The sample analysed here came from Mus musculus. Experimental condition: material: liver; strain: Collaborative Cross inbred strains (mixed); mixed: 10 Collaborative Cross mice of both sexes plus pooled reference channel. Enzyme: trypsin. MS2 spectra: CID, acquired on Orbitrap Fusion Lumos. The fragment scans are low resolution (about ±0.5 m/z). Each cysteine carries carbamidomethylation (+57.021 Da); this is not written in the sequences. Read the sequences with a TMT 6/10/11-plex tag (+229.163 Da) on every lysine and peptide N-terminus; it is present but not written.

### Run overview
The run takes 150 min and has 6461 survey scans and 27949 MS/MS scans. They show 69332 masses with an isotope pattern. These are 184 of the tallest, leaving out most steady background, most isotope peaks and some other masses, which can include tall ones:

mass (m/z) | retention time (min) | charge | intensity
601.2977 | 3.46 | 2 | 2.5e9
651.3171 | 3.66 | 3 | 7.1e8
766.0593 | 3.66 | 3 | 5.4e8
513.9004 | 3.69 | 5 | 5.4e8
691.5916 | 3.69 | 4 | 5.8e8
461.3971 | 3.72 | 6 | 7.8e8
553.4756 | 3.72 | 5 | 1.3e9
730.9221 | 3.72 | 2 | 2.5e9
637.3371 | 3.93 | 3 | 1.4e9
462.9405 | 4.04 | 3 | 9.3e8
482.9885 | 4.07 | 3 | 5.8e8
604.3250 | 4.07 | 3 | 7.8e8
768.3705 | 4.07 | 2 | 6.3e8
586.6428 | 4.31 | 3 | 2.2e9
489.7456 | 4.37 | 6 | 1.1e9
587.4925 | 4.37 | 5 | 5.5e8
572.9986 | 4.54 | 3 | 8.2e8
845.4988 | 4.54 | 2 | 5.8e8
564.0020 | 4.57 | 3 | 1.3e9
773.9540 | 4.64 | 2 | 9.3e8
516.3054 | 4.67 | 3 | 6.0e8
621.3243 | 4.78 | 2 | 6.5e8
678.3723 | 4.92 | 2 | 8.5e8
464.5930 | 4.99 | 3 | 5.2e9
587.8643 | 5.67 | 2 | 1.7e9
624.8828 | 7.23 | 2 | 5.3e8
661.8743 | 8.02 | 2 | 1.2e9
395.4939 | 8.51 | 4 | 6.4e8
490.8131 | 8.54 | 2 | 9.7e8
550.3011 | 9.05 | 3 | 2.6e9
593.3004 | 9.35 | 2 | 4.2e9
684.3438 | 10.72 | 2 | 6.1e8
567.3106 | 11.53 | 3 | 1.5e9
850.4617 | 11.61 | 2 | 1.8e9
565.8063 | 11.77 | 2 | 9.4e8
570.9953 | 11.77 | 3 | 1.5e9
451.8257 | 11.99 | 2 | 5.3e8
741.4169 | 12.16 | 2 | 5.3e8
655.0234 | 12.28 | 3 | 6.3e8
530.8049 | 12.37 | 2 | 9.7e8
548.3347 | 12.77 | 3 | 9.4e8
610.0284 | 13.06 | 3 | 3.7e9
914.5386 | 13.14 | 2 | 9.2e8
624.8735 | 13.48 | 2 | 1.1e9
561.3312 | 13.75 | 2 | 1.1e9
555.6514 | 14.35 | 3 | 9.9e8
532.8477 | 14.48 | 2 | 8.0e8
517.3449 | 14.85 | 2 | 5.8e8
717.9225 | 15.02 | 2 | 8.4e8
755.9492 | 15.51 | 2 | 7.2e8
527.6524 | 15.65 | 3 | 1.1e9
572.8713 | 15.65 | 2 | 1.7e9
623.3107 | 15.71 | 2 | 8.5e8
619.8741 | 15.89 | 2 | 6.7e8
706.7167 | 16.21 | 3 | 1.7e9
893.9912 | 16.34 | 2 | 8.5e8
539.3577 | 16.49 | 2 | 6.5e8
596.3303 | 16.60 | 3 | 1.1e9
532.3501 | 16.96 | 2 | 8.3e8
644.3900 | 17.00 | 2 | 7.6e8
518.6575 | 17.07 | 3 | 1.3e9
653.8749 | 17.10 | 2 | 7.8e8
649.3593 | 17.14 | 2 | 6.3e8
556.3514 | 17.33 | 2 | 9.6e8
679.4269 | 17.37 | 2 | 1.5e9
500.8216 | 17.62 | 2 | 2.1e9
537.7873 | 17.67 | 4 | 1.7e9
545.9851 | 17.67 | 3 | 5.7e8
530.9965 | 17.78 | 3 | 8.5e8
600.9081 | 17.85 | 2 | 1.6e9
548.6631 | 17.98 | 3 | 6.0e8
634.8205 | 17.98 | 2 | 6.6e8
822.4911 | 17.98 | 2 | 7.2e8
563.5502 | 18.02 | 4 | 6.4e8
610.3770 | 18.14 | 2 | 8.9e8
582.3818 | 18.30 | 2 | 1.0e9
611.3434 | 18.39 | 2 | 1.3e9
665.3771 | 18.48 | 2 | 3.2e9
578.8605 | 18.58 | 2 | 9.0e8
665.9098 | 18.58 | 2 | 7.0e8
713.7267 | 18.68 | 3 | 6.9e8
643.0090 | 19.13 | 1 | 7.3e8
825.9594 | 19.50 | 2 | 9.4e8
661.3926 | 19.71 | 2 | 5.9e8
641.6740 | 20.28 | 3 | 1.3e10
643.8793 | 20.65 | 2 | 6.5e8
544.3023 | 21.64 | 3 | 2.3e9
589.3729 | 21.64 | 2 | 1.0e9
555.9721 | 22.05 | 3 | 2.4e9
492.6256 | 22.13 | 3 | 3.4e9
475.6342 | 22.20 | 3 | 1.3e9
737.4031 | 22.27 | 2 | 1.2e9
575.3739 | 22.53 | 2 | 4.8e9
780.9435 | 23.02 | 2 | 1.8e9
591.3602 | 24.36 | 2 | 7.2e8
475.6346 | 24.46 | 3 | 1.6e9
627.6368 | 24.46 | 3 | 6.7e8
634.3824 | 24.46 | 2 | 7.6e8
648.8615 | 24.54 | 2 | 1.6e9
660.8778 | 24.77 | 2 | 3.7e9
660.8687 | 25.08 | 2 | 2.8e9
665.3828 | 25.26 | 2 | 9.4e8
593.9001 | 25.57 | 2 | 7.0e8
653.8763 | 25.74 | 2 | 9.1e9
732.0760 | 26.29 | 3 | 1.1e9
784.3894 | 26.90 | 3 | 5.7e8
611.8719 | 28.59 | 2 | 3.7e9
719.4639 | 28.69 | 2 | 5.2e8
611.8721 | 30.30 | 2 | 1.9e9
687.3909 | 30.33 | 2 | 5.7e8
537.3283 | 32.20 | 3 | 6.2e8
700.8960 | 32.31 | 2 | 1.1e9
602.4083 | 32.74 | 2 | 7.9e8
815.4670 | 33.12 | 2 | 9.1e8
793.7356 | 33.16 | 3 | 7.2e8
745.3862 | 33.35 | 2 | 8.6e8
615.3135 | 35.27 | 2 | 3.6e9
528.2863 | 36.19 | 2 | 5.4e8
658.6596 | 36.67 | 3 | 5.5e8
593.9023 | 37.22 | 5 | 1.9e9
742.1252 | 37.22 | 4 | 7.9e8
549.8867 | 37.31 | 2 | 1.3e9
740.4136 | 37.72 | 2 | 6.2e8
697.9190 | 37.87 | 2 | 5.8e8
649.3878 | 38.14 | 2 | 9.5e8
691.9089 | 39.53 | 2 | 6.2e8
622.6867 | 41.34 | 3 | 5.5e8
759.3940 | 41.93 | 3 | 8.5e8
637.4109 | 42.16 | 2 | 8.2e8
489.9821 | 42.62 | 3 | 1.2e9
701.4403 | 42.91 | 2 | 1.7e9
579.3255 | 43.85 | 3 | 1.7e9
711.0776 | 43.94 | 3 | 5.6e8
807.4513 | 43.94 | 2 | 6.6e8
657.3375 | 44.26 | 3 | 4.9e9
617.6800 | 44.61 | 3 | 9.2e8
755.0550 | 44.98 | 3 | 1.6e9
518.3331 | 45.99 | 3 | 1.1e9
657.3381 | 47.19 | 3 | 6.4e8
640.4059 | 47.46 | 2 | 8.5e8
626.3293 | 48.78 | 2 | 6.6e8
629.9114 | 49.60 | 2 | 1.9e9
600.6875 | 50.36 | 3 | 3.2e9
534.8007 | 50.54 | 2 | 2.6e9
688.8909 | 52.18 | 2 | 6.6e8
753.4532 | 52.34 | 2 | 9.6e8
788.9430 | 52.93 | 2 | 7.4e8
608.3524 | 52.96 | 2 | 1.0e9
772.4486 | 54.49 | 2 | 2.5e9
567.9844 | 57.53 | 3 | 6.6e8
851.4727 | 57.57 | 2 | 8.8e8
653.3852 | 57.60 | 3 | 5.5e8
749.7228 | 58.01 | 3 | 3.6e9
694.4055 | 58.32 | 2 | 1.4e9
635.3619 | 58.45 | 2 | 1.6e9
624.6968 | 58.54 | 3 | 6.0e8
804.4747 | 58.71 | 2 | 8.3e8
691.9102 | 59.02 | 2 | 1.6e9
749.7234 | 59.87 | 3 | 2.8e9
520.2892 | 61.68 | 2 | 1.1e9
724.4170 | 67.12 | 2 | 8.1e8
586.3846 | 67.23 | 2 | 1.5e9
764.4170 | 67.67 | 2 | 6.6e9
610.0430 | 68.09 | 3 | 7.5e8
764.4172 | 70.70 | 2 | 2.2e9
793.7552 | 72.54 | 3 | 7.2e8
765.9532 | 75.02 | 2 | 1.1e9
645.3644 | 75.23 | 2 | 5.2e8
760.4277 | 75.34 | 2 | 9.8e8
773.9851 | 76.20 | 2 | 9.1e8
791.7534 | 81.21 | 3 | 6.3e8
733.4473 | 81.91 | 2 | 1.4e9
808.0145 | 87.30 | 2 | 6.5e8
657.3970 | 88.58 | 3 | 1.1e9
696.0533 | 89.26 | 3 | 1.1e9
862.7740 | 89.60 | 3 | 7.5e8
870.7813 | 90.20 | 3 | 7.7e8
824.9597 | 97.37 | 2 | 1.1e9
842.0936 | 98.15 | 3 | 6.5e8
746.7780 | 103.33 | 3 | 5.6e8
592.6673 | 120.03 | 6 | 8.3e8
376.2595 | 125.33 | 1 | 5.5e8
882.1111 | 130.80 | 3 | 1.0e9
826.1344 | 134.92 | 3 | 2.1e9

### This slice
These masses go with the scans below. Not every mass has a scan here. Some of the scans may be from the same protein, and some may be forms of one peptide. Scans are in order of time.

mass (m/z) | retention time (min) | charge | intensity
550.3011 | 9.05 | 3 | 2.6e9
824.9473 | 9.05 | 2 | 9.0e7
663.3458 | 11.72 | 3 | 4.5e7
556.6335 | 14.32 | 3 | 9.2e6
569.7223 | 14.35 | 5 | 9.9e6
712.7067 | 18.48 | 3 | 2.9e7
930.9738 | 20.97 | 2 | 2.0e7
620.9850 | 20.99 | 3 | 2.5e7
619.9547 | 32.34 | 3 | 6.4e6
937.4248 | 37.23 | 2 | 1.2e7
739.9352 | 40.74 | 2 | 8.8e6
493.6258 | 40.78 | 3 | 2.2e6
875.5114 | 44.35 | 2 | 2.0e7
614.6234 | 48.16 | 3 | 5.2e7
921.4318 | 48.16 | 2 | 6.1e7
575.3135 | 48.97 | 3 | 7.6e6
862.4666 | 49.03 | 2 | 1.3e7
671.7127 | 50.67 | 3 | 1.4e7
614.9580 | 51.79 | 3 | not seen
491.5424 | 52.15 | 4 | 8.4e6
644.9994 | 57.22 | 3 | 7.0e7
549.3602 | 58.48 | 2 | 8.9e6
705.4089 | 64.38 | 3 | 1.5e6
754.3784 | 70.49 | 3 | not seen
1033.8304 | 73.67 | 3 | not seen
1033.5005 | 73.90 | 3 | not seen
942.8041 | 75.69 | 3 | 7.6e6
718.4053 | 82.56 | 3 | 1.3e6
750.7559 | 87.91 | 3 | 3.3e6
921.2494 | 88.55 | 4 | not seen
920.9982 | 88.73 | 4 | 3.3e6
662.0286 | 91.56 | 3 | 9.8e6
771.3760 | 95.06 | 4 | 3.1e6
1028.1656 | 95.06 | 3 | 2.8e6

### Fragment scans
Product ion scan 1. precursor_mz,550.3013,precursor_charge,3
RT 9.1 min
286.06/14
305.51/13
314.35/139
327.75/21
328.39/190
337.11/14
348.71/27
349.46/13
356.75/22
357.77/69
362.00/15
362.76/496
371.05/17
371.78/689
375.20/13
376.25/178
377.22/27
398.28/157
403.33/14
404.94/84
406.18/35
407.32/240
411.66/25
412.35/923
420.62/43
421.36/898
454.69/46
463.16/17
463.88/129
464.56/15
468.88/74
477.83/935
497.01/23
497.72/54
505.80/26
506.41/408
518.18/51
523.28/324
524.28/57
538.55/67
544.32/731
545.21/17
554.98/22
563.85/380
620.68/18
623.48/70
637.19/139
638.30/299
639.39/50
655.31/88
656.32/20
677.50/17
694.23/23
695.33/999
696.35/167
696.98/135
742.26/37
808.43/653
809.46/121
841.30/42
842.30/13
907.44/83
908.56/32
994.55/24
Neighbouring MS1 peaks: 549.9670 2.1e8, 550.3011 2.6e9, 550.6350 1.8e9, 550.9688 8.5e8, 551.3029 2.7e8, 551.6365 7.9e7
Peak identities: 376.25 (y1); 523.28 (y2); 638.30 (y3); 695.33 (y4); 808.43 (y5); 404.94 (y5 2+); 907.44 (y6); 994.55 (y7); 518.18 (b2); 655.31 (b3); 328.39 (b3 2+); 742.26 (b4); 371.78 (b4 2+); 841.30 (b5); 421.36 (b5 2+); 477.83 (b6 2+); 506.41 (b7 2+); 563.85 (b8 2+); 412.35 (b5-H2O 2+); 637.19 (b9 2+ or b3-H2O); 544.32 (precursor-H2O 3+); 377.22 (y1 13C); 524.28 (y2 13C); 639.39 (y3 13C); 656.32 (b3 13C); 696.35 (y4 13C); 809.46 (y5 13C); 842.30 (b5 13C); 908.56 (y6 13C)
Best candidate: CQHSVLGDFK 99%

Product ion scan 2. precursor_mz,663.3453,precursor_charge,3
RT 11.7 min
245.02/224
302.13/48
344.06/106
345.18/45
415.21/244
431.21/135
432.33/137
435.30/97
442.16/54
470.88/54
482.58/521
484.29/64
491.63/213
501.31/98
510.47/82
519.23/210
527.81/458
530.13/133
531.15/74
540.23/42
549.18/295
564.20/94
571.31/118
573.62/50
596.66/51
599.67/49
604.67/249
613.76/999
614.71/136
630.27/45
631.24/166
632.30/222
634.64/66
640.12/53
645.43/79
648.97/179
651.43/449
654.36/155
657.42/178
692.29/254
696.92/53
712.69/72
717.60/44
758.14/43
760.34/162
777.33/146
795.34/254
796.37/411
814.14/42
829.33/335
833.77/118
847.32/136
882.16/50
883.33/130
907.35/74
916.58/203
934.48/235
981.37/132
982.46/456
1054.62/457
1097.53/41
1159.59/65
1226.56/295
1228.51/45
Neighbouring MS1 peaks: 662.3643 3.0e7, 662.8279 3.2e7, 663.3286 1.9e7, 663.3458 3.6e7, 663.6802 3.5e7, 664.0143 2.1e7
Peak identities: 435.30 (y3); 564.20 (y4); 692.29 (y5); 829.33 (y6); 1054.62 (y8); 527.81 (y8 2+); 1228.51 (y10); 432.33 (b2); 519.23 (b3); 632.30 (b4); 760.34 (b5); 847.32 (b6); 934.48 (b7); 1159.59 (b9); 648.97 (b10 2+); 712.69 (b11 2+); 777.33 (b12 2+); 833.77 (b13 2+); 907.35 (b14 2+); 501.31 (b3-H2O); 415.21 (y6 2+ or b2-NH3); 571.31 (y9 2+ or b9-H2O 2+); 657.42 (precursor-H2O 3+)
Best candidate: MASLQSSPQHQELFR 99%

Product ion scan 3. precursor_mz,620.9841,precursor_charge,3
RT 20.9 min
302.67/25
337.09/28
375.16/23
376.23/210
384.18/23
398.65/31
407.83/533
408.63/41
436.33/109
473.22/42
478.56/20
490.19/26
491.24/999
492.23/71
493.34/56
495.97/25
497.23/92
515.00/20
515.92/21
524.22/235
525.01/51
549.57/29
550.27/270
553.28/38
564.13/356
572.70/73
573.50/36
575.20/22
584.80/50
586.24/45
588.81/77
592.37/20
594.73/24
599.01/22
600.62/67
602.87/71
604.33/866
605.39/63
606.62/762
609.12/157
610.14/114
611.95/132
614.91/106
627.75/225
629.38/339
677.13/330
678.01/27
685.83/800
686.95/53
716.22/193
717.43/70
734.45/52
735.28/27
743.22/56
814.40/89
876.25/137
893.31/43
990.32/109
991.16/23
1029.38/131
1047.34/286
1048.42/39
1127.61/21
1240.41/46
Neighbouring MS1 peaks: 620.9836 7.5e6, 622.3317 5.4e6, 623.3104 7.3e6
Peak identities: 376.23 (y1); 491.24 (y2); 604.33 (y3); 302.67 (y3 2+); 814.40 (y5); 407.83 (y5 2+); 436.33 (y6 2+); 553.28 (b2); 716.22 (b3); 876.25 (b4); 990.32 (b5); 1047.34 (b6); 524.22 (b6 2+); 572.70 (b7 2+); 629.38 (b8 2+); 685.83 (b9 2+); 743.22 (b10 2+); 473.22 (y2-H2O); 586.24 (y3-H2O); 1029.38 (b6-H2O); 1240.41 (b8-NH3); 614.91 (precursor-H2O 3+); 492.23 (y2 13C); 605.39 (y3 13C); 991.16 (b5 13C); 1048.42 (b6 13C)
Best candidate: CYYCNGPILDK 99%

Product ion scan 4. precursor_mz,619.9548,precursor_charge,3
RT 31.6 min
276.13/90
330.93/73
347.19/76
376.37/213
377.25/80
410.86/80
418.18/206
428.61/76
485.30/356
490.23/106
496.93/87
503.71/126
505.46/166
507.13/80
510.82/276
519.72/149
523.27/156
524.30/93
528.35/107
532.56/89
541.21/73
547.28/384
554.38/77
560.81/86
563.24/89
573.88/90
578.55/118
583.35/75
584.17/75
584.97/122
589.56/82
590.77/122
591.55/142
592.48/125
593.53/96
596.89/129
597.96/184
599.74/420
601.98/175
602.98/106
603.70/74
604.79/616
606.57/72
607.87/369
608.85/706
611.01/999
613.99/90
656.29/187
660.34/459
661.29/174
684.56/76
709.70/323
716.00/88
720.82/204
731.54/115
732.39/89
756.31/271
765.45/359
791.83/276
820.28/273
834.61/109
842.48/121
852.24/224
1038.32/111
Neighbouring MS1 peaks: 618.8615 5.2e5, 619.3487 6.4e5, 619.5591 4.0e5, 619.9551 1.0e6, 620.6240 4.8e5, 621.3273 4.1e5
Peak identities: 276.13 (y2); 347.19 (y3); 418.18 (y4); 547.28 (y5); 660.34 (y6); 330.93 (y6 2+); 820.28 (y7); 410.86 (y7 2+); 503.71 (y8 2+); 604.79 (y10 2+); 684.56 (y11 2+); 490.23 (b2); 765.45 (b4); 852.24 (b5); 1038.32 (b6); 519.72 (b6 2+); 599.74 (b7 2+); 656.29 (b8 2+); 720.82 (b9 2+); 756.31 (b10 2+); 791.83 (b11 2+); 842.48 (b12 2+); 510.82 (b6-H2O 2+); 590.77 (b7-H2O 2+); 613.99 (precursor-H2O 3+); 661.29 (y6 13C)
Best candidate: M[+15.9949]LCDSWCIEAATR 99%

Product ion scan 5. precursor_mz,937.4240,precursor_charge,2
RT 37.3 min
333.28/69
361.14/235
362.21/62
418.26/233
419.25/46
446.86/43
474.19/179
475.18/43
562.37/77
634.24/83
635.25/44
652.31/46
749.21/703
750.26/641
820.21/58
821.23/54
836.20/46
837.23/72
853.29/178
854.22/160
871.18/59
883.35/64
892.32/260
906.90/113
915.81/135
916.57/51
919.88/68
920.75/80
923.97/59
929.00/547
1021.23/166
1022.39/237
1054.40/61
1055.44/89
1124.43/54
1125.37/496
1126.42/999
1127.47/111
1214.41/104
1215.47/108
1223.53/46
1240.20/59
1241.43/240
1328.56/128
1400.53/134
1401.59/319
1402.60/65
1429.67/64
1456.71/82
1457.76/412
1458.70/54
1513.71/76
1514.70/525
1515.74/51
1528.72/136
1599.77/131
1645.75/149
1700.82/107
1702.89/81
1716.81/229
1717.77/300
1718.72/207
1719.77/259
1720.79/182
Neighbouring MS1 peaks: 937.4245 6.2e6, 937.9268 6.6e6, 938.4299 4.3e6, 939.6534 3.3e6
Relative to scan 4, the neutral mass is about 15.99 Da heavier. The peaks in common include that scan's y4 and y7. Shifted by that mass: scan 4's b6 to 1054.40.
Peak identities: 418.26 (y4); 820.21 (y7); 1125.37 (y9); 1400.53 (y11); 361.14 (b1); 474.19 (b2); 634.24 (b3); 749.21 (b4); 836.20 (b5); 1054.40 (b6); 1214.41 (b7); 1223.53 (y10-NH3); 362.21 (b1 13C); 419.25 (y4 13C); 475.18 (b2 13C); 635.25 (b3 13C)
Best candidate: MLCDSW[+31.9898]CIEAATR 90%

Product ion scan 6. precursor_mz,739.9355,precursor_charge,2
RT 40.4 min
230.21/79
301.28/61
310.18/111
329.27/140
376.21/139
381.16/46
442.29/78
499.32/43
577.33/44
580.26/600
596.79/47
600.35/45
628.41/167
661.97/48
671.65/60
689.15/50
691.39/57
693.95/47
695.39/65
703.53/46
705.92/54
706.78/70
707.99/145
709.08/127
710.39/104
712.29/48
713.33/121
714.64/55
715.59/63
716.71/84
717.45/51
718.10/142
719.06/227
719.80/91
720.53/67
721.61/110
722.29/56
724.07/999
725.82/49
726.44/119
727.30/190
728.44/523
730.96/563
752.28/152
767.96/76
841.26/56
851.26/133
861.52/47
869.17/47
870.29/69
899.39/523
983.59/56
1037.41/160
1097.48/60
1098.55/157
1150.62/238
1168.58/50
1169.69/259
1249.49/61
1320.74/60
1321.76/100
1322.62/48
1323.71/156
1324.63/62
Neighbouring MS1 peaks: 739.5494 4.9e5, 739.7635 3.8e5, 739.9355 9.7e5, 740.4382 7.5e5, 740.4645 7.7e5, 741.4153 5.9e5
Peak identities: 376.21 (y1); 580.26 (y3); 695.39 (y4); 752.28 (y5); 851.26 (y6); 1037.41 (y8); 1150.62 (y9); 329.27 (b1); 442.29 (b2); 499.32 (b3); 628.41 (b4); 727.30 (b5); 899.39 (b7); 301.28 (a1); 600.35 (a4); 730.96 (precursor-H2O 2+)
Best candidate: VLGEVGDGFK 99%

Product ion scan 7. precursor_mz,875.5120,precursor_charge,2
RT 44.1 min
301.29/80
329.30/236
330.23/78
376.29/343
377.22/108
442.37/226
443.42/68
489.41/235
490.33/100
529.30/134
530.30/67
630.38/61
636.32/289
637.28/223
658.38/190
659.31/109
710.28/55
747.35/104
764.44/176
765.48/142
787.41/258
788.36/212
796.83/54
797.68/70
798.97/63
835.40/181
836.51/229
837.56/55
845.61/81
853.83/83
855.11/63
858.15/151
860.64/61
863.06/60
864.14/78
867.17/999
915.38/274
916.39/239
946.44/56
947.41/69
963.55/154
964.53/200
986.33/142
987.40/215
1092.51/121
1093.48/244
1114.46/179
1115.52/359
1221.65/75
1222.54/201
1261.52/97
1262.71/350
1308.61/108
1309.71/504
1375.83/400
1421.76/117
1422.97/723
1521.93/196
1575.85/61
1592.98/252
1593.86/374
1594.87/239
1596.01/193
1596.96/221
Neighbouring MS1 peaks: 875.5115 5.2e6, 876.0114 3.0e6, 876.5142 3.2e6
Peak identities: 376.29 (y1); 489.41 (y2); 636.32 (y3); 764.44 (y4); 835.40 (y5); 963.55 (y6); 1092.51 (y7); 1221.65 (y8); 1308.61 (y9); 1421.76 (y10); 329.30 (b1); 442.37 (b2); 529.30 (b3); 658.38 (b4); 787.41 (b5); 915.38 (b6); 1114.46 (b8); 946.44 (y6-NH3); 301.29 (a1); 630.38 (a4); 377.22 (y1 13C); 443.42 (b2 13C); 490.33 (y2 13C)
Best candidate: VLSEEQAQFLK 99%

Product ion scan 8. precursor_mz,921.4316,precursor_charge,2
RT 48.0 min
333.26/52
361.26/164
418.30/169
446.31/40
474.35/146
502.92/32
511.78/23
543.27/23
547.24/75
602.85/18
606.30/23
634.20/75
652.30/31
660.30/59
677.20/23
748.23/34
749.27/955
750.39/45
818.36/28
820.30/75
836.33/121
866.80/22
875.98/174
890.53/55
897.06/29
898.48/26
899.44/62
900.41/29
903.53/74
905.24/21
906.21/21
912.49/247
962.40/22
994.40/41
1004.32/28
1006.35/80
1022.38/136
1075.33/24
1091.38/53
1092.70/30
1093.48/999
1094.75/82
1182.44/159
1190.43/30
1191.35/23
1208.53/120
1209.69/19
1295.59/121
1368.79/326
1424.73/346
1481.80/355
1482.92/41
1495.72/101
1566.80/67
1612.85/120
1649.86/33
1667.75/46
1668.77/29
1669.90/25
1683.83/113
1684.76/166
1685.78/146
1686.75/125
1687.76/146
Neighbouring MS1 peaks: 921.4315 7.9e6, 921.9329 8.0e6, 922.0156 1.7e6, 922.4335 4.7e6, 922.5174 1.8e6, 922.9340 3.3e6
Against scan 4, the neutral mass is about 15.99 Da lighter. Shared peaks include that scan's y4, y5, y6 and y7. Shifted by that mass: that scan's b2 to 474.35, b4 to 749.27, b5 to 836.33, b6 to 1022.38.
Peak identities: 418.30 (y4); 547.24 (y5); 660.30 (y6); 820.30 (y7); 1006.35 (y8); 1093.48 (y9); 1208.53 (y10); 1368.79 (y11); 1481.80 (y12); 361.26 (b1); 474.35 (b2); 634.20 (b3); 749.27 (b4); 836.33 (b5); 1022.38 (b6); 1182.44 (b7); 1295.59 (b8); 1424.73 (b9); 1495.72 (b10); 1566.80 (b11); 1667.75 (b12); 1190.43 (y10-H2O); 818.36 (b5-H2O); 1004.32 (b6-H2O); 1649.86 (b12-H2O); 333.26 (a1); 446.31 (a2); 606.30 (a3); 994.40 (a6); 912.49 (precursor-H2O 2+); 750.39 (b4 13C); 1191.35 (y10-H2O 13C); 1209.69 (y10 13C); 1482.92 (y12 13C); 1668.77 (b12 13C)
Best candidate: MLCDSWCIEAATR 99%

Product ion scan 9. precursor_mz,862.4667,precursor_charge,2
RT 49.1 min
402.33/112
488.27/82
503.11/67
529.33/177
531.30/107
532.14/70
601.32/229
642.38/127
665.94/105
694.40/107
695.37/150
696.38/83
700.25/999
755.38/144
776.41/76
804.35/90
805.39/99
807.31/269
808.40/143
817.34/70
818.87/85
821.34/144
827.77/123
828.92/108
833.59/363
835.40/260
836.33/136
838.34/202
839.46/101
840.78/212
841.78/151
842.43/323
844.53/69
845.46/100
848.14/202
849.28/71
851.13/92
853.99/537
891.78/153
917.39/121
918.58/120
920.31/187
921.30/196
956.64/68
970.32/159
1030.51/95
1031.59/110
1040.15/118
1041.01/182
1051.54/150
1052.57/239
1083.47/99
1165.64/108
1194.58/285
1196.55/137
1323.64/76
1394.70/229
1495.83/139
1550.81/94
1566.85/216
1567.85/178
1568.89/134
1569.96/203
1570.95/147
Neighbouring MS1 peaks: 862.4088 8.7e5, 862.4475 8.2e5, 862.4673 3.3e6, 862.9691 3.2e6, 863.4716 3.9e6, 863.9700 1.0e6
Peak identities: 804.35 (y6); 917.39 (y7); 1030.51 (y8); 402.33 (b2); 531.30 (b3); 694.40 (b4); 807.31 (b5); 920.31 (b6); 1051.54 (b7); 503.11 (a3); 808.40 (b5 13C)
Best candidate: TAEYILMLQQER 90%

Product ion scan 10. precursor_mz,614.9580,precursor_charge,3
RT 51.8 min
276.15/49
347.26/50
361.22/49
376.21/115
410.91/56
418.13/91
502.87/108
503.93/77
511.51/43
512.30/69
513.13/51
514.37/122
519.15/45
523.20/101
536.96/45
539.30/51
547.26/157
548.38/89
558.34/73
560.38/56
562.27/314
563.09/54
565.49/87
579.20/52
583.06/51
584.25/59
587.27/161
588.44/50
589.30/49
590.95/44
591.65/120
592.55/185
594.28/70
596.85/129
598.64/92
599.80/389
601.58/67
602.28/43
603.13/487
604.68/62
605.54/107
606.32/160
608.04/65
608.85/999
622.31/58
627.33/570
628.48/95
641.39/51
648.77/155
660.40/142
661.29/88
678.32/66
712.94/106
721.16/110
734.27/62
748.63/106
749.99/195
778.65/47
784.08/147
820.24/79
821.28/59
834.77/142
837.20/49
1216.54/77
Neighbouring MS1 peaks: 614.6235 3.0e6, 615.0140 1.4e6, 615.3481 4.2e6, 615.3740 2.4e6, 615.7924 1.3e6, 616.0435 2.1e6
Peak identities: 276.15 (y2); 347.26 (y3); 418.13 (y4); 660.40 (y6); 410.91 (y7 2+); 604.68 (y10 2+); 361.22 (b1); 591.65 (b7 2+); 648.77 (b8 2+); 712.94 (b9 2+); 748.63 (b10 2+); 784.08 (b11 2+); 834.77 (b12 2+); 502.87 (b6-H2O 2+); 606.32 (a3); 547.26 (y5 or y9 2+); 608.85 (precursor-H2O 3+)
Best candidate: MLCDSWCIEAATR picked at isotope +1 99%

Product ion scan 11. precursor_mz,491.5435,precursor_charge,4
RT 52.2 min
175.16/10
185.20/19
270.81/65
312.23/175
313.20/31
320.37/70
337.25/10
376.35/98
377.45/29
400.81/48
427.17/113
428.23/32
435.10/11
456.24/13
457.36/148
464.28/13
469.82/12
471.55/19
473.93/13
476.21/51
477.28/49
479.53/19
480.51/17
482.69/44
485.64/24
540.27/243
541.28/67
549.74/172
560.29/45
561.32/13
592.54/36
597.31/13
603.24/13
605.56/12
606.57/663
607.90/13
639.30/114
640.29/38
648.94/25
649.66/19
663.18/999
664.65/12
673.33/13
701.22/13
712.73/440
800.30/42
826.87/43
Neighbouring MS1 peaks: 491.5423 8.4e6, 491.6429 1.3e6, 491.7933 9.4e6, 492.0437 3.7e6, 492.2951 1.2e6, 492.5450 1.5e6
Peak identities: 312.23 (y2); 427.17 (y3); 540.27 (y4); 270.81 (y4 2+); 639.30 (y5); 320.37 (y5 2+); 549.74 (b9 2+); 606.57 (b10 2+); 663.18 (b11 2+); 712.73 (b12 2+); 428.23 (y3 13C); 541.28 (y4 13C); 640.29 (y5 13C)
Best candidate: IASMVRPGGLLVIDHR 99%

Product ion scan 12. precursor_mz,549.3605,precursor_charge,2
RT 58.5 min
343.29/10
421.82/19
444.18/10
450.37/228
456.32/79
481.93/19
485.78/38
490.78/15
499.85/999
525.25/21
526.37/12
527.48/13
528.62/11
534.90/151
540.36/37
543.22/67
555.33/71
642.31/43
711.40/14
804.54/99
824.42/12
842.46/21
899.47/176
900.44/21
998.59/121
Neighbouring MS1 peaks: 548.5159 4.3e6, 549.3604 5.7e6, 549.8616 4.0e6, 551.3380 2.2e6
Peak identities: 555.33 (y6); 642.31 (y7); 456.32 (b2); 543.22 (b3); 711.40 (b5); 525.25 (b3-H2O); 540.36 (precursor-H2O 2+)
Best candidate: LLSPALGVV 90%

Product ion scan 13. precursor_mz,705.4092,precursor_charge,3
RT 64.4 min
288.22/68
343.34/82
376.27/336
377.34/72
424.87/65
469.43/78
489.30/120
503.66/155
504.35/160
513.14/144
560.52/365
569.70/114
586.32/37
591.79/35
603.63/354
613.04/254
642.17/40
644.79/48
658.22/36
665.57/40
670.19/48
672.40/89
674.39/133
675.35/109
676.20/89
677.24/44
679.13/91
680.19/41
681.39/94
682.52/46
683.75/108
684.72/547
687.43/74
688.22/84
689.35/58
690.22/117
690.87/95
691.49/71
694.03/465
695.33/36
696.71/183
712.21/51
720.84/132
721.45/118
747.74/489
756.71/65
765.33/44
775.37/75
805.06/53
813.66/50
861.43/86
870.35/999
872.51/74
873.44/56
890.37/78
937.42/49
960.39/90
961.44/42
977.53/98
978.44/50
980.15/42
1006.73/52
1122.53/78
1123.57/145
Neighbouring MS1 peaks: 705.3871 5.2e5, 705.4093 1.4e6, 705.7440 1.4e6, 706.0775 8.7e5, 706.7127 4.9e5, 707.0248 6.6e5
Peak identities: 376.27 (y1); 489.30 (y2); 674.39 (y4); 775.37 (y5); 977.53 (y7); 343.34 (b1); 937.42 (b7); 513.14 (b8 2+); 569.70 (b9 2+); 613.04 (b10 2+); 720.84 (b12 2+); 870.35 (b15 2+); 586.32 (y3-NH3); 872.51 (y6-H2O); 560.52 (b9-H2O 2+); 747.74 (b13-H2O 2+); 603.63 (y3 or b10-H2O 2+); 861.43 (b15-H2O 2+ or b15-NH3 2+); 377.34 (y1 13C); 978.44 (y7 13C)
Best candidate: IPPVTEASLSDTANLK 99%

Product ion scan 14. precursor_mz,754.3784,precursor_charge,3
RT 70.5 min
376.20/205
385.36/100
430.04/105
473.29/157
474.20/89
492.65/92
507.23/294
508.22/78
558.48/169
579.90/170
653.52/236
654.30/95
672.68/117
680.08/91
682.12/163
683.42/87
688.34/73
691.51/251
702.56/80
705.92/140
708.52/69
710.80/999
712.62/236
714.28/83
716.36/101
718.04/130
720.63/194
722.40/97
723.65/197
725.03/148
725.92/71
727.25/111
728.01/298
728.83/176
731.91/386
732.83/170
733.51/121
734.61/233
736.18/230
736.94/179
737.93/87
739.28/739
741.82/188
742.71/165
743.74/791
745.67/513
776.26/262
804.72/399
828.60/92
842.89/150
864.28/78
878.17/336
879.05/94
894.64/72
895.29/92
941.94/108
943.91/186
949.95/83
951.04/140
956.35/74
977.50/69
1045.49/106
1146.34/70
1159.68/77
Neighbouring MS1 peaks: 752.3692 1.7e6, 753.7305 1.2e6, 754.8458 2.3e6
Peak identities: 376.20 (y1); 507.23 (y2); 956.35 (y7); 1045.49 (b7); 579.90 (b8 2+); 653.52 (b9 2+); 682.12 (b10 2+); 710.80 (b11 2+); 804.72 (b13 2+); 878.17 (b14 2+); 672.68 (y10 2+ or b10-H2O 2+); 776.26 (b12 2+ or a5); 508.22 (y2 13C)
Best candidate: VADECIQIM[+15.9949]GGMGFMK 85%

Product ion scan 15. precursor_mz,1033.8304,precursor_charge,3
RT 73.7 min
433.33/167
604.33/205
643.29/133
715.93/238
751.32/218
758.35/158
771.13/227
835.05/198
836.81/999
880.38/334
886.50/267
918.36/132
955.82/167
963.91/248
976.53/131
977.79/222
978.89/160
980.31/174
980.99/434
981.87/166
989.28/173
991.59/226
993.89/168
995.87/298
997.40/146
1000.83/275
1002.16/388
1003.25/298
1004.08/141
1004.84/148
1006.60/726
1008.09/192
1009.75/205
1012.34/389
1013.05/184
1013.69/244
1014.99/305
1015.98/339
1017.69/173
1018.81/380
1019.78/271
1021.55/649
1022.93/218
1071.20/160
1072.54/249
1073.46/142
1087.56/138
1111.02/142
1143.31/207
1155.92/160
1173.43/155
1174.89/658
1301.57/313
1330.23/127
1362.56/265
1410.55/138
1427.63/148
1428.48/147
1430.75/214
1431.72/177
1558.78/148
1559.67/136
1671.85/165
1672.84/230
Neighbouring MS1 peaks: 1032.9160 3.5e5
Peak identities: 433.33 (y2); 604.33 (y4); 751.32 (y5); 880.38 (y6); 1427.63 (y10); 835.05 (y12 2+); 963.91 (y14 2+); 643.29 (b4); 758.35 (b5); 886.50 (b6); 1072.54 (b7); 1173.43 (b8); 1301.57 (b9); 1430.75 (b10); 1558.78 (b11); 1671.85 (b12); 836.81 (b12 2+); 980.31 (b14 2+); 1174.89 (b17 2+); 1362.56 (b21 2+); 1410.55 (y10-NH3); 771.13 (y11 2+ or b11-H2O 2+); 1073.46 (b7 13C); 1428.48 (y10 13C); 1431.72 (b10 13C); 1559.67 (b11 13C)
Best candidate: SVNLDQWTQEQIQCMQEM[+15.9949]GNGK picked at isotope +1 90%

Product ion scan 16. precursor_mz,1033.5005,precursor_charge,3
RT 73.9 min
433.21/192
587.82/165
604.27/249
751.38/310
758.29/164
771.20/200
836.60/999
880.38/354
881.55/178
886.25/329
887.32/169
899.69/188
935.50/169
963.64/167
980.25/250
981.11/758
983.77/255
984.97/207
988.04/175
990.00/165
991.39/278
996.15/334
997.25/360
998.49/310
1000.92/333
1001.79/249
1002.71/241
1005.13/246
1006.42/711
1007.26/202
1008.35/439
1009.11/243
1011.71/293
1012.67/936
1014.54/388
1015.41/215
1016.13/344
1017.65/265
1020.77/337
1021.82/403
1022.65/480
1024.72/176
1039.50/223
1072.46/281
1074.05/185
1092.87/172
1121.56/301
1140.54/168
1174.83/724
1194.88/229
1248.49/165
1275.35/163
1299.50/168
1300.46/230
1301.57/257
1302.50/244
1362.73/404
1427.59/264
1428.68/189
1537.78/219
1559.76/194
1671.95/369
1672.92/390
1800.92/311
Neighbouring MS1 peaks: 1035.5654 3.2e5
Peak identities: 433.21 (y2); 604.27 (y4); 751.38 (y5); 880.38 (y6); 1008.35 (y7); 1299.50 (y9); 1427.59 (y10); 899.69 (y13 2+); 963.64 (y14 2+); 758.29 (b5); 886.25 (b6); 1072.46 (b7); 1301.57 (b9); 1671.95 (b12); 836.60 (b12 2+); 980.25 (b14 2+); 1174.83 (b17 2+); 1248.49 (b18 2+); 991.39 (y7-NH3); 1005.13 (y15-H2O 2+); 771.20 (y11 2+ or b11-H2O 2+); 881.55 (y6 13C); 887.32 (b6 13C); 1302.50 (b9 13C); 1428.68 (y10 13C); 1672.92 (b12 13C)
Best candidate: SVNLDQWTQEQIQCMQEM[+15.9949]GNGK 99%

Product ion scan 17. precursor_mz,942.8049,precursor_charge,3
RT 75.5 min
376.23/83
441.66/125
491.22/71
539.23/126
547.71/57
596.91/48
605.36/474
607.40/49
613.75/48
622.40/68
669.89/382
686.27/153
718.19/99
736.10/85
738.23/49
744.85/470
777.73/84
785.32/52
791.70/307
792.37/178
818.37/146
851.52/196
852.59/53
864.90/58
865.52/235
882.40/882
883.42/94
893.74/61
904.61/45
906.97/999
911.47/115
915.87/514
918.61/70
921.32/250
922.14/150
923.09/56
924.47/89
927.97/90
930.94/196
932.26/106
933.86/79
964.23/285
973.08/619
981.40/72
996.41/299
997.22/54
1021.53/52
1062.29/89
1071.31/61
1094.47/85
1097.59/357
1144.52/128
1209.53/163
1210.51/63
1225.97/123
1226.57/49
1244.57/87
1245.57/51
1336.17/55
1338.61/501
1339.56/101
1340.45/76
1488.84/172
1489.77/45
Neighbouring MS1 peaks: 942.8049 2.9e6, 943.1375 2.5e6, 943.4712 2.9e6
Peak identities: 376.23 (y1); 539.23 (y2); 686.27 (y3); 785.32 (y4); 882.40 (y5); 441.66 (y5 2+); 996.41 (y6); 1097.59 (y7); 1244.57 (y8); 1488.84 (y10); 744.85 (y10 2+); 738.23 (b4); 981.40 (b6); 491.22 (b6 2+); 1094.47 (b7); 547.71 (b7 2+); 1209.53 (b8); 605.36 (b8 2+); 1338.61 (b9); 669.89 (b9 2+); 718.19 (b10 2+); 791.70 (b11 2+); 865.52 (b12 2+); 915.87 (b13 2+); 973.08 (b14 2+); 1021.53 (b15 2+); 1144.52 (b17 2+); 906.97 (b13-H2O 2+); 1225.97 (b18 2+ or y18-H2O 2+); 883.42 (y5 13C); 997.22 (y6 13C); 1210.51 (b8 13C); 1245.57 (y8 13C); 1339.56 (b9 13C); 1489.77 (y10 13C)
Best candidate: QWGHNELDEPFFTNPVM[+15.9949]YK 99%

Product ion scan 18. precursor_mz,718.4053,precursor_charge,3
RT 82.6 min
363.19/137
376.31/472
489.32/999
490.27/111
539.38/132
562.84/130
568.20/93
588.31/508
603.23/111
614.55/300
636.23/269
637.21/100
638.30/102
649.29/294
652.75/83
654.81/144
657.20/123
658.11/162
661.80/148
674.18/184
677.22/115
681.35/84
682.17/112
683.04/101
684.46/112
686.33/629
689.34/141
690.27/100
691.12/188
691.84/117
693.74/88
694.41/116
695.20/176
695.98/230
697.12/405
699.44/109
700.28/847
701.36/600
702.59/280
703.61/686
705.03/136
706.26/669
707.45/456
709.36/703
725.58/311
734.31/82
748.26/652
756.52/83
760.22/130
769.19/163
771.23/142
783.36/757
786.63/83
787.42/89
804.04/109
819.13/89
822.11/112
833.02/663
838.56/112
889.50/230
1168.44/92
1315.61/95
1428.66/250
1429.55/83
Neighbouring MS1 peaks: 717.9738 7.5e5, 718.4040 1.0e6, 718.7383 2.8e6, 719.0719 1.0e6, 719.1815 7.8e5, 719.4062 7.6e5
Peak identities: 376.31 (y1); 489.32 (y2); 588.31 (y3); 725.58 (y4); 363.19 (y4 2+); 838.56 (y5); 654.81 (y8 2+); 703.61 (y9 2+); 649.29 (b4); 748.26 (b5); 1168.44 (b8); 1315.61 (b9); 1428.66 (b10); 783.36 (b11 2+); 833.02 (b12 2+); 889.50 (b13 2+); 490.27 (y2 13C); 1429.55 (b10 13C)
Best candidate: GQAYVPCYFIHVLK 99%

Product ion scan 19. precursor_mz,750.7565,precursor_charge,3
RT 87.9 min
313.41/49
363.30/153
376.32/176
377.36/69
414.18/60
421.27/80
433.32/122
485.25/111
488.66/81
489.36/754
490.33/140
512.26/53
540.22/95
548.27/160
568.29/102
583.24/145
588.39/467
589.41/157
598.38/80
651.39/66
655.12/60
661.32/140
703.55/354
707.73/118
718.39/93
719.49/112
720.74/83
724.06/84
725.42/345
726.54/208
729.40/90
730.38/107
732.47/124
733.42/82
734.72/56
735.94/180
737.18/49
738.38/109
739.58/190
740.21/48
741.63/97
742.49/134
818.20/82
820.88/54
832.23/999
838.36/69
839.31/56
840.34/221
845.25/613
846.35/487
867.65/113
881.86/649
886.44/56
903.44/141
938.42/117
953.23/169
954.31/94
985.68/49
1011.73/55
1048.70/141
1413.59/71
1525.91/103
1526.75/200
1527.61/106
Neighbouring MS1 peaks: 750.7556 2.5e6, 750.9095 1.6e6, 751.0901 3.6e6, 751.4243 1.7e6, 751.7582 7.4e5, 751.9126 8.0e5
Relative to scan 18, this peptide measures about 97.05 Da heavier. Shared peaks include that scan's y1, y2, y3, y4, y4 2+, y5, y8 2+ and y9 2+. Shifted by that mass, divided by the ion's charge: scan 18's b5 to 845.25 (b6 here), b10 to 1525.91 (b11 here), b11 2+ to 832.23 (b12 2+ here), b12 2+ to 881.86 (b13 2+ here), b13 2+ to 938.42 (b14 2+ here).
Peak identities: 376.32 (y1); 489.36 (y2); 588.39 (y3); 725.42 (y4); 363.30 (y4 2+); 838.36 (y5); 985.68 (y6); 655.12 (y8 2+); 703.55 (y9 2+); 512.26 (b3); 583.24 (b4); 845.25 (b6); 1525.91 (b11); 832.23 (b12 2+); 881.86 (b13 2+); 938.42 (b14 2+); 729.40 (b5-NH3); 718.39 (a5); 490.33 (y2 13C); 589.41 (y3 13C); 726.54 (y4 13C)
Best candidate: PGQAYVPCYFIHVLK 99%

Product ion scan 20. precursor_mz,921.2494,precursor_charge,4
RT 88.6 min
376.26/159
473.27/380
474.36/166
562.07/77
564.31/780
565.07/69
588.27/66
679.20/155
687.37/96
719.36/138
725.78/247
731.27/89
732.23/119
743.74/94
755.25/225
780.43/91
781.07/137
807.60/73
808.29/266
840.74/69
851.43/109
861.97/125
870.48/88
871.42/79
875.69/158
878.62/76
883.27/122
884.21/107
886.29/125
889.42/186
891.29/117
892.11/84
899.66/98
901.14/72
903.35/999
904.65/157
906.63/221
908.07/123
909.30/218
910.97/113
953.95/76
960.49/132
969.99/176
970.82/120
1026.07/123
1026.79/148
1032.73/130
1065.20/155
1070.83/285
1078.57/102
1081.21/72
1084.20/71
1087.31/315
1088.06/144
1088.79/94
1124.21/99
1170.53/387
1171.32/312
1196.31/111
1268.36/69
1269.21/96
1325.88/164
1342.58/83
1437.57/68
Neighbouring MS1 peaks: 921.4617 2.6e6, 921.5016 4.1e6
Peak identities: 376.26 (y1); 473.27 (y2); 588.27 (y3); 687.37 (y4); 1342.58 (y11); 1087.31 (y17 2+); 1196.31 (y19 2+); 840.74 (y20 3+); 731.27 (b5); 1032.73 (b8); 1437.57 (b11); 1170.53 (b18 2+); 1268.36 (b20 2+); 474.36 (y2 13C)
Best candidate: YPAAVSTLEEM[+15.9949]APGTAFKPVIGDSSVDPK picked at isotope +1 90%

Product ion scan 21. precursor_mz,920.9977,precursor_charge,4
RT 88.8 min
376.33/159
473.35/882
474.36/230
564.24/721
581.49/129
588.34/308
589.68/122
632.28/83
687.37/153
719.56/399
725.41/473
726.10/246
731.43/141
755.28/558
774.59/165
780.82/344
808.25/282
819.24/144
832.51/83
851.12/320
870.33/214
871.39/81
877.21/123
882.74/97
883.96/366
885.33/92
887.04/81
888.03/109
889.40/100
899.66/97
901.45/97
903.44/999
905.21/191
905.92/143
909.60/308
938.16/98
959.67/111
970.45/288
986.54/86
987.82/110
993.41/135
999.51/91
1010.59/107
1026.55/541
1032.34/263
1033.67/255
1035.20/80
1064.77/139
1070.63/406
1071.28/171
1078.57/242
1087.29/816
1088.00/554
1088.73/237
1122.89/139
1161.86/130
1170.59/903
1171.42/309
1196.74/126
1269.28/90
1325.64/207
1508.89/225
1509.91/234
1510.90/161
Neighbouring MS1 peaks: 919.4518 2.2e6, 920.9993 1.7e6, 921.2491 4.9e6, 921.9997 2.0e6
Peak identities: 376.33 (y1); 473.35 (y2); 588.34 (y3); 687.37 (y4); 774.59 (y5); 1033.67 (y8); 959.67 (y14 2+); 1087.29 (y17 2+); 725.41 (y17 3+); 1122.89 (y18 2+); 883.96 (y21 3+); 1064.77 (y27 3+); 632.28 (b4); 731.43 (b5); 1508.89 (b12); 882.74 (b15 2+); 1170.59 (b18 2+); 901.45 (b7-H2O); 1325.64 (y21 2+ or y11-NH3); 474.36 (y2 13C); 1509.91 (b12 13C)
Best candidate: YPAAVSTLEEM[+15.9949]APGTAFKPVIGDSSVDPK 98%

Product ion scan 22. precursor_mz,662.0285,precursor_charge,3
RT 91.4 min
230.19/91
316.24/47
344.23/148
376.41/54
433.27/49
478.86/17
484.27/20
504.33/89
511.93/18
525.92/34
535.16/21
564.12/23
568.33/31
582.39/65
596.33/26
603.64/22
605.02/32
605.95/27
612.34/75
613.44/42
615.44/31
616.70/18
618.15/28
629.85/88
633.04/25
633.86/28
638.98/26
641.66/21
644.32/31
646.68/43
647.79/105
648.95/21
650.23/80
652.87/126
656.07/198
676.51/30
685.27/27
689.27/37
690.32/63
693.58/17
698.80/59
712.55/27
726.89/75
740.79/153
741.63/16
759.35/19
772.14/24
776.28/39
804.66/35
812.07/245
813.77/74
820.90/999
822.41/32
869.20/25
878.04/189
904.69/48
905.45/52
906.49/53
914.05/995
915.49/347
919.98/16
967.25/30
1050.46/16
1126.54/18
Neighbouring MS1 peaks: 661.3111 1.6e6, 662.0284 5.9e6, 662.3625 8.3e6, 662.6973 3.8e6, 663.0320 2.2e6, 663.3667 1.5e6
Peak identities: 376.41 (y1); 433.27 (y2); 504.33 (y3); 1126.54 (y9); 698.80 (y12 2+); 820.90 (y14 2+); 344.23 (b1); 915.49 (b7); 740.79 (b12 2+); 812.07 (y14-H2O 2+); 316.24 (a1); 656.07 (precursor-H2O 3+)
Best candidate: NPFGNVGLLMGEAGK with a sodium ion in place of a proton (+21.982 Da) (unlocalised) 90%

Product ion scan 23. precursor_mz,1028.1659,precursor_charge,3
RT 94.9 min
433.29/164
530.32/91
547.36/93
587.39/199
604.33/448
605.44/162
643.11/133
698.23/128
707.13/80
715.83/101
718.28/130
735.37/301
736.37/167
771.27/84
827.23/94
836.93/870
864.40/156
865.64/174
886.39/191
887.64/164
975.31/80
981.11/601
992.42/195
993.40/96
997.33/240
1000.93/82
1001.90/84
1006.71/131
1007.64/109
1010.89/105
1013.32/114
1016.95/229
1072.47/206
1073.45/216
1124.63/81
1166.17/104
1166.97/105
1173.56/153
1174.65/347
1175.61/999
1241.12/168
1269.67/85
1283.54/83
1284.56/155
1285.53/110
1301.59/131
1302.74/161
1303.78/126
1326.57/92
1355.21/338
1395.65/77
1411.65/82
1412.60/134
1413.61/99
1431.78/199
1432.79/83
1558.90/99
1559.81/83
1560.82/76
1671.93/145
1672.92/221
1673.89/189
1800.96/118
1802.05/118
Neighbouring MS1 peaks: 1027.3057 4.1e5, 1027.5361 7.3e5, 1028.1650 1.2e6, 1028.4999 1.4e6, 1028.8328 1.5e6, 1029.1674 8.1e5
Compared with scan 16, this peptide measures about 16.00 Da lighter. Recurring here: that scan's b6, b7, b9, b12, b12 2+, b17 2+, y2 and y4. Moved by the same mass: that scan's y5 to 735.37, y6 to 864.40, y7 to 992.42, y9 to 1283.54, y10 to 1411.65.
Peak identities: 433.29 (y2); 547.36 (y3); 604.33 (y4); 735.37 (y5); 864.40 (y6); 992.42 (y7); 1283.54 (y9); 1411.65 (y10); 530.32 (b3); 886.39 (b6); 1072.47 (b7); 1173.56 (b8); 1301.59 (b9); 1671.93 (b12); 836.93 (b12 2+); 1174.65 (b17 2+); 1284.56 (b9-NH3); 1412.60 (b10-H2O); 587.39 (b8 2+ or y4-NH3); 605.44 (y4 13C); 736.37 (y5 13C); 993.40 (y7 13C); 1285.53 (b9-NH3 13C)
Best candidate: SVNLDQWTQEQIQCMQEMGNGK 99%

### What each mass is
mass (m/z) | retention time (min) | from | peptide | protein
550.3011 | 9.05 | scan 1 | CQHSVLGDFK | Gnmt
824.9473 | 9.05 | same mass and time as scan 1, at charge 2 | CQHSVLGDFK | Gnmt
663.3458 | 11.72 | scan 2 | MASLQSSPQHQELFR | Acadvl
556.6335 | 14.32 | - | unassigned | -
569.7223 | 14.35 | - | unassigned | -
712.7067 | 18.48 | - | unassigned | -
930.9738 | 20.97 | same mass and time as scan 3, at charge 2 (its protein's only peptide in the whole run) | CYYCNGPILDK | Pxn (rests on one peptide)
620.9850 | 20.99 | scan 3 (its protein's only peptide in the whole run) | CYYCNGPILDK | Pxn (rests on one peptide)
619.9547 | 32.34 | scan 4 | M[+15.9949]LCDSWCIEAATR | Acadvl
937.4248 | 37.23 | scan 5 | MLCDSW[+31.9898]CIEAATR | Acadvl
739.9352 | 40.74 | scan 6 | VLGEVGDGFK | Acadvl
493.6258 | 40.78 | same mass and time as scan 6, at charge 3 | VLGEVGDGFK | Acadvl
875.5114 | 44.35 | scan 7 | VLSEEQAQFLK | Acadvl
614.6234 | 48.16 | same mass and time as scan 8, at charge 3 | MLCDSWCIEAATR | Acadvl
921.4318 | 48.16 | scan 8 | MLCDSWCIEAATR | Acadvl
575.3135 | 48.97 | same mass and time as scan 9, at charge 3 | TAEYILMLQQER | Mlxipl
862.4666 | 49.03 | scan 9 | TAEYILMLQQER | Mlxipl
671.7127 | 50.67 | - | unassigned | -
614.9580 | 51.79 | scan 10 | MLCDSWCIEAATR picked at isotope +1 | Acadvl
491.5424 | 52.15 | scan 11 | IASMVRPGGLLVIDHR | Gnmt
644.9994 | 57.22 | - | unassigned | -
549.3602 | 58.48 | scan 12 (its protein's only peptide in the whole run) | LLSPALGVV | Map1s (rests on one peptide)
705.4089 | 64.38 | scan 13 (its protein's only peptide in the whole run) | IPPVTEASLSDTANLK | Senp7 (rests on one peptide)
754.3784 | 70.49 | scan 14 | VADECIQIM[+15.9949]GGMGFMK | Acadvl
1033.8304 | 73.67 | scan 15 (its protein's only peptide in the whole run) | SVNLDQWTQEQIQCMQEM[+15.9949]GNGK picked at isotope +1 | Smap2 (rests on one peptide)
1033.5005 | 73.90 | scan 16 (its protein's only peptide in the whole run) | SVNLDQWTQEQIQCMQEM[+15.9949]GNGK | Smap2 (rests on one peptide)
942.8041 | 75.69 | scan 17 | QWGHNELDEPFFTNPVM[+15.9949]YK | Dhtkd1
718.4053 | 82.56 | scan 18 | GQAYVPCYFIHVLK | Gnmt
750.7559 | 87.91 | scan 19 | PGQAYVPCYFIHVLK | Gnmt
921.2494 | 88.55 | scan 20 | YPAAVSTLEEM[+15.9949]APGTAFKPVIGDSSVDPK picked at isotope +1 | Dhtkd1
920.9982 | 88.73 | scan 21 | YPAAVSTLEEM[+15.9949]APGTAFKPVIGDSSVDPK | Dhtkd1
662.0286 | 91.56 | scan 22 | NPFGNVGLLMGEAGK plus a sodium ion in place of a proton (+21.982 Da), site not determined | Acadvl
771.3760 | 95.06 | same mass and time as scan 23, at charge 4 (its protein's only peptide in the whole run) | SVNLDQWTQEQIQCMQEMGNGK | Smap2 (rests on one peptide)
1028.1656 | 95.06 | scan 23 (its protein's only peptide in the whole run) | SVNLDQWTQEQIQCMQEMGNGK | Smap2 (rests on one peptide)

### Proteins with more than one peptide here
- Scans 1, 11, 18 and 19: 4 peptides of Glycine N-methyltransferase (Gnmt, Q9QXF8). These scans cover residues 161-176, 263-272 and 276-290 of its 293 residues.
- Scans 2, 4, 5, 6, 7, 8, 10, 14 and 22: 6 peptides of Very long-chain specific acyl-CoA dehydrogenase, mitochondrial (Acadvl, P50544). These scans cover residues 94-104, 323-332, 430-445, 494-508, 602-614 and 619-633 of its 656 residues.
- Scans 17, 20 and 21: 2 peptides of 2-oxoadipate dehydrogenase complex component E1 (Dhtkd1, A2ATU0). These scans cover residues 433-451 and 773-801 of its 921 residues.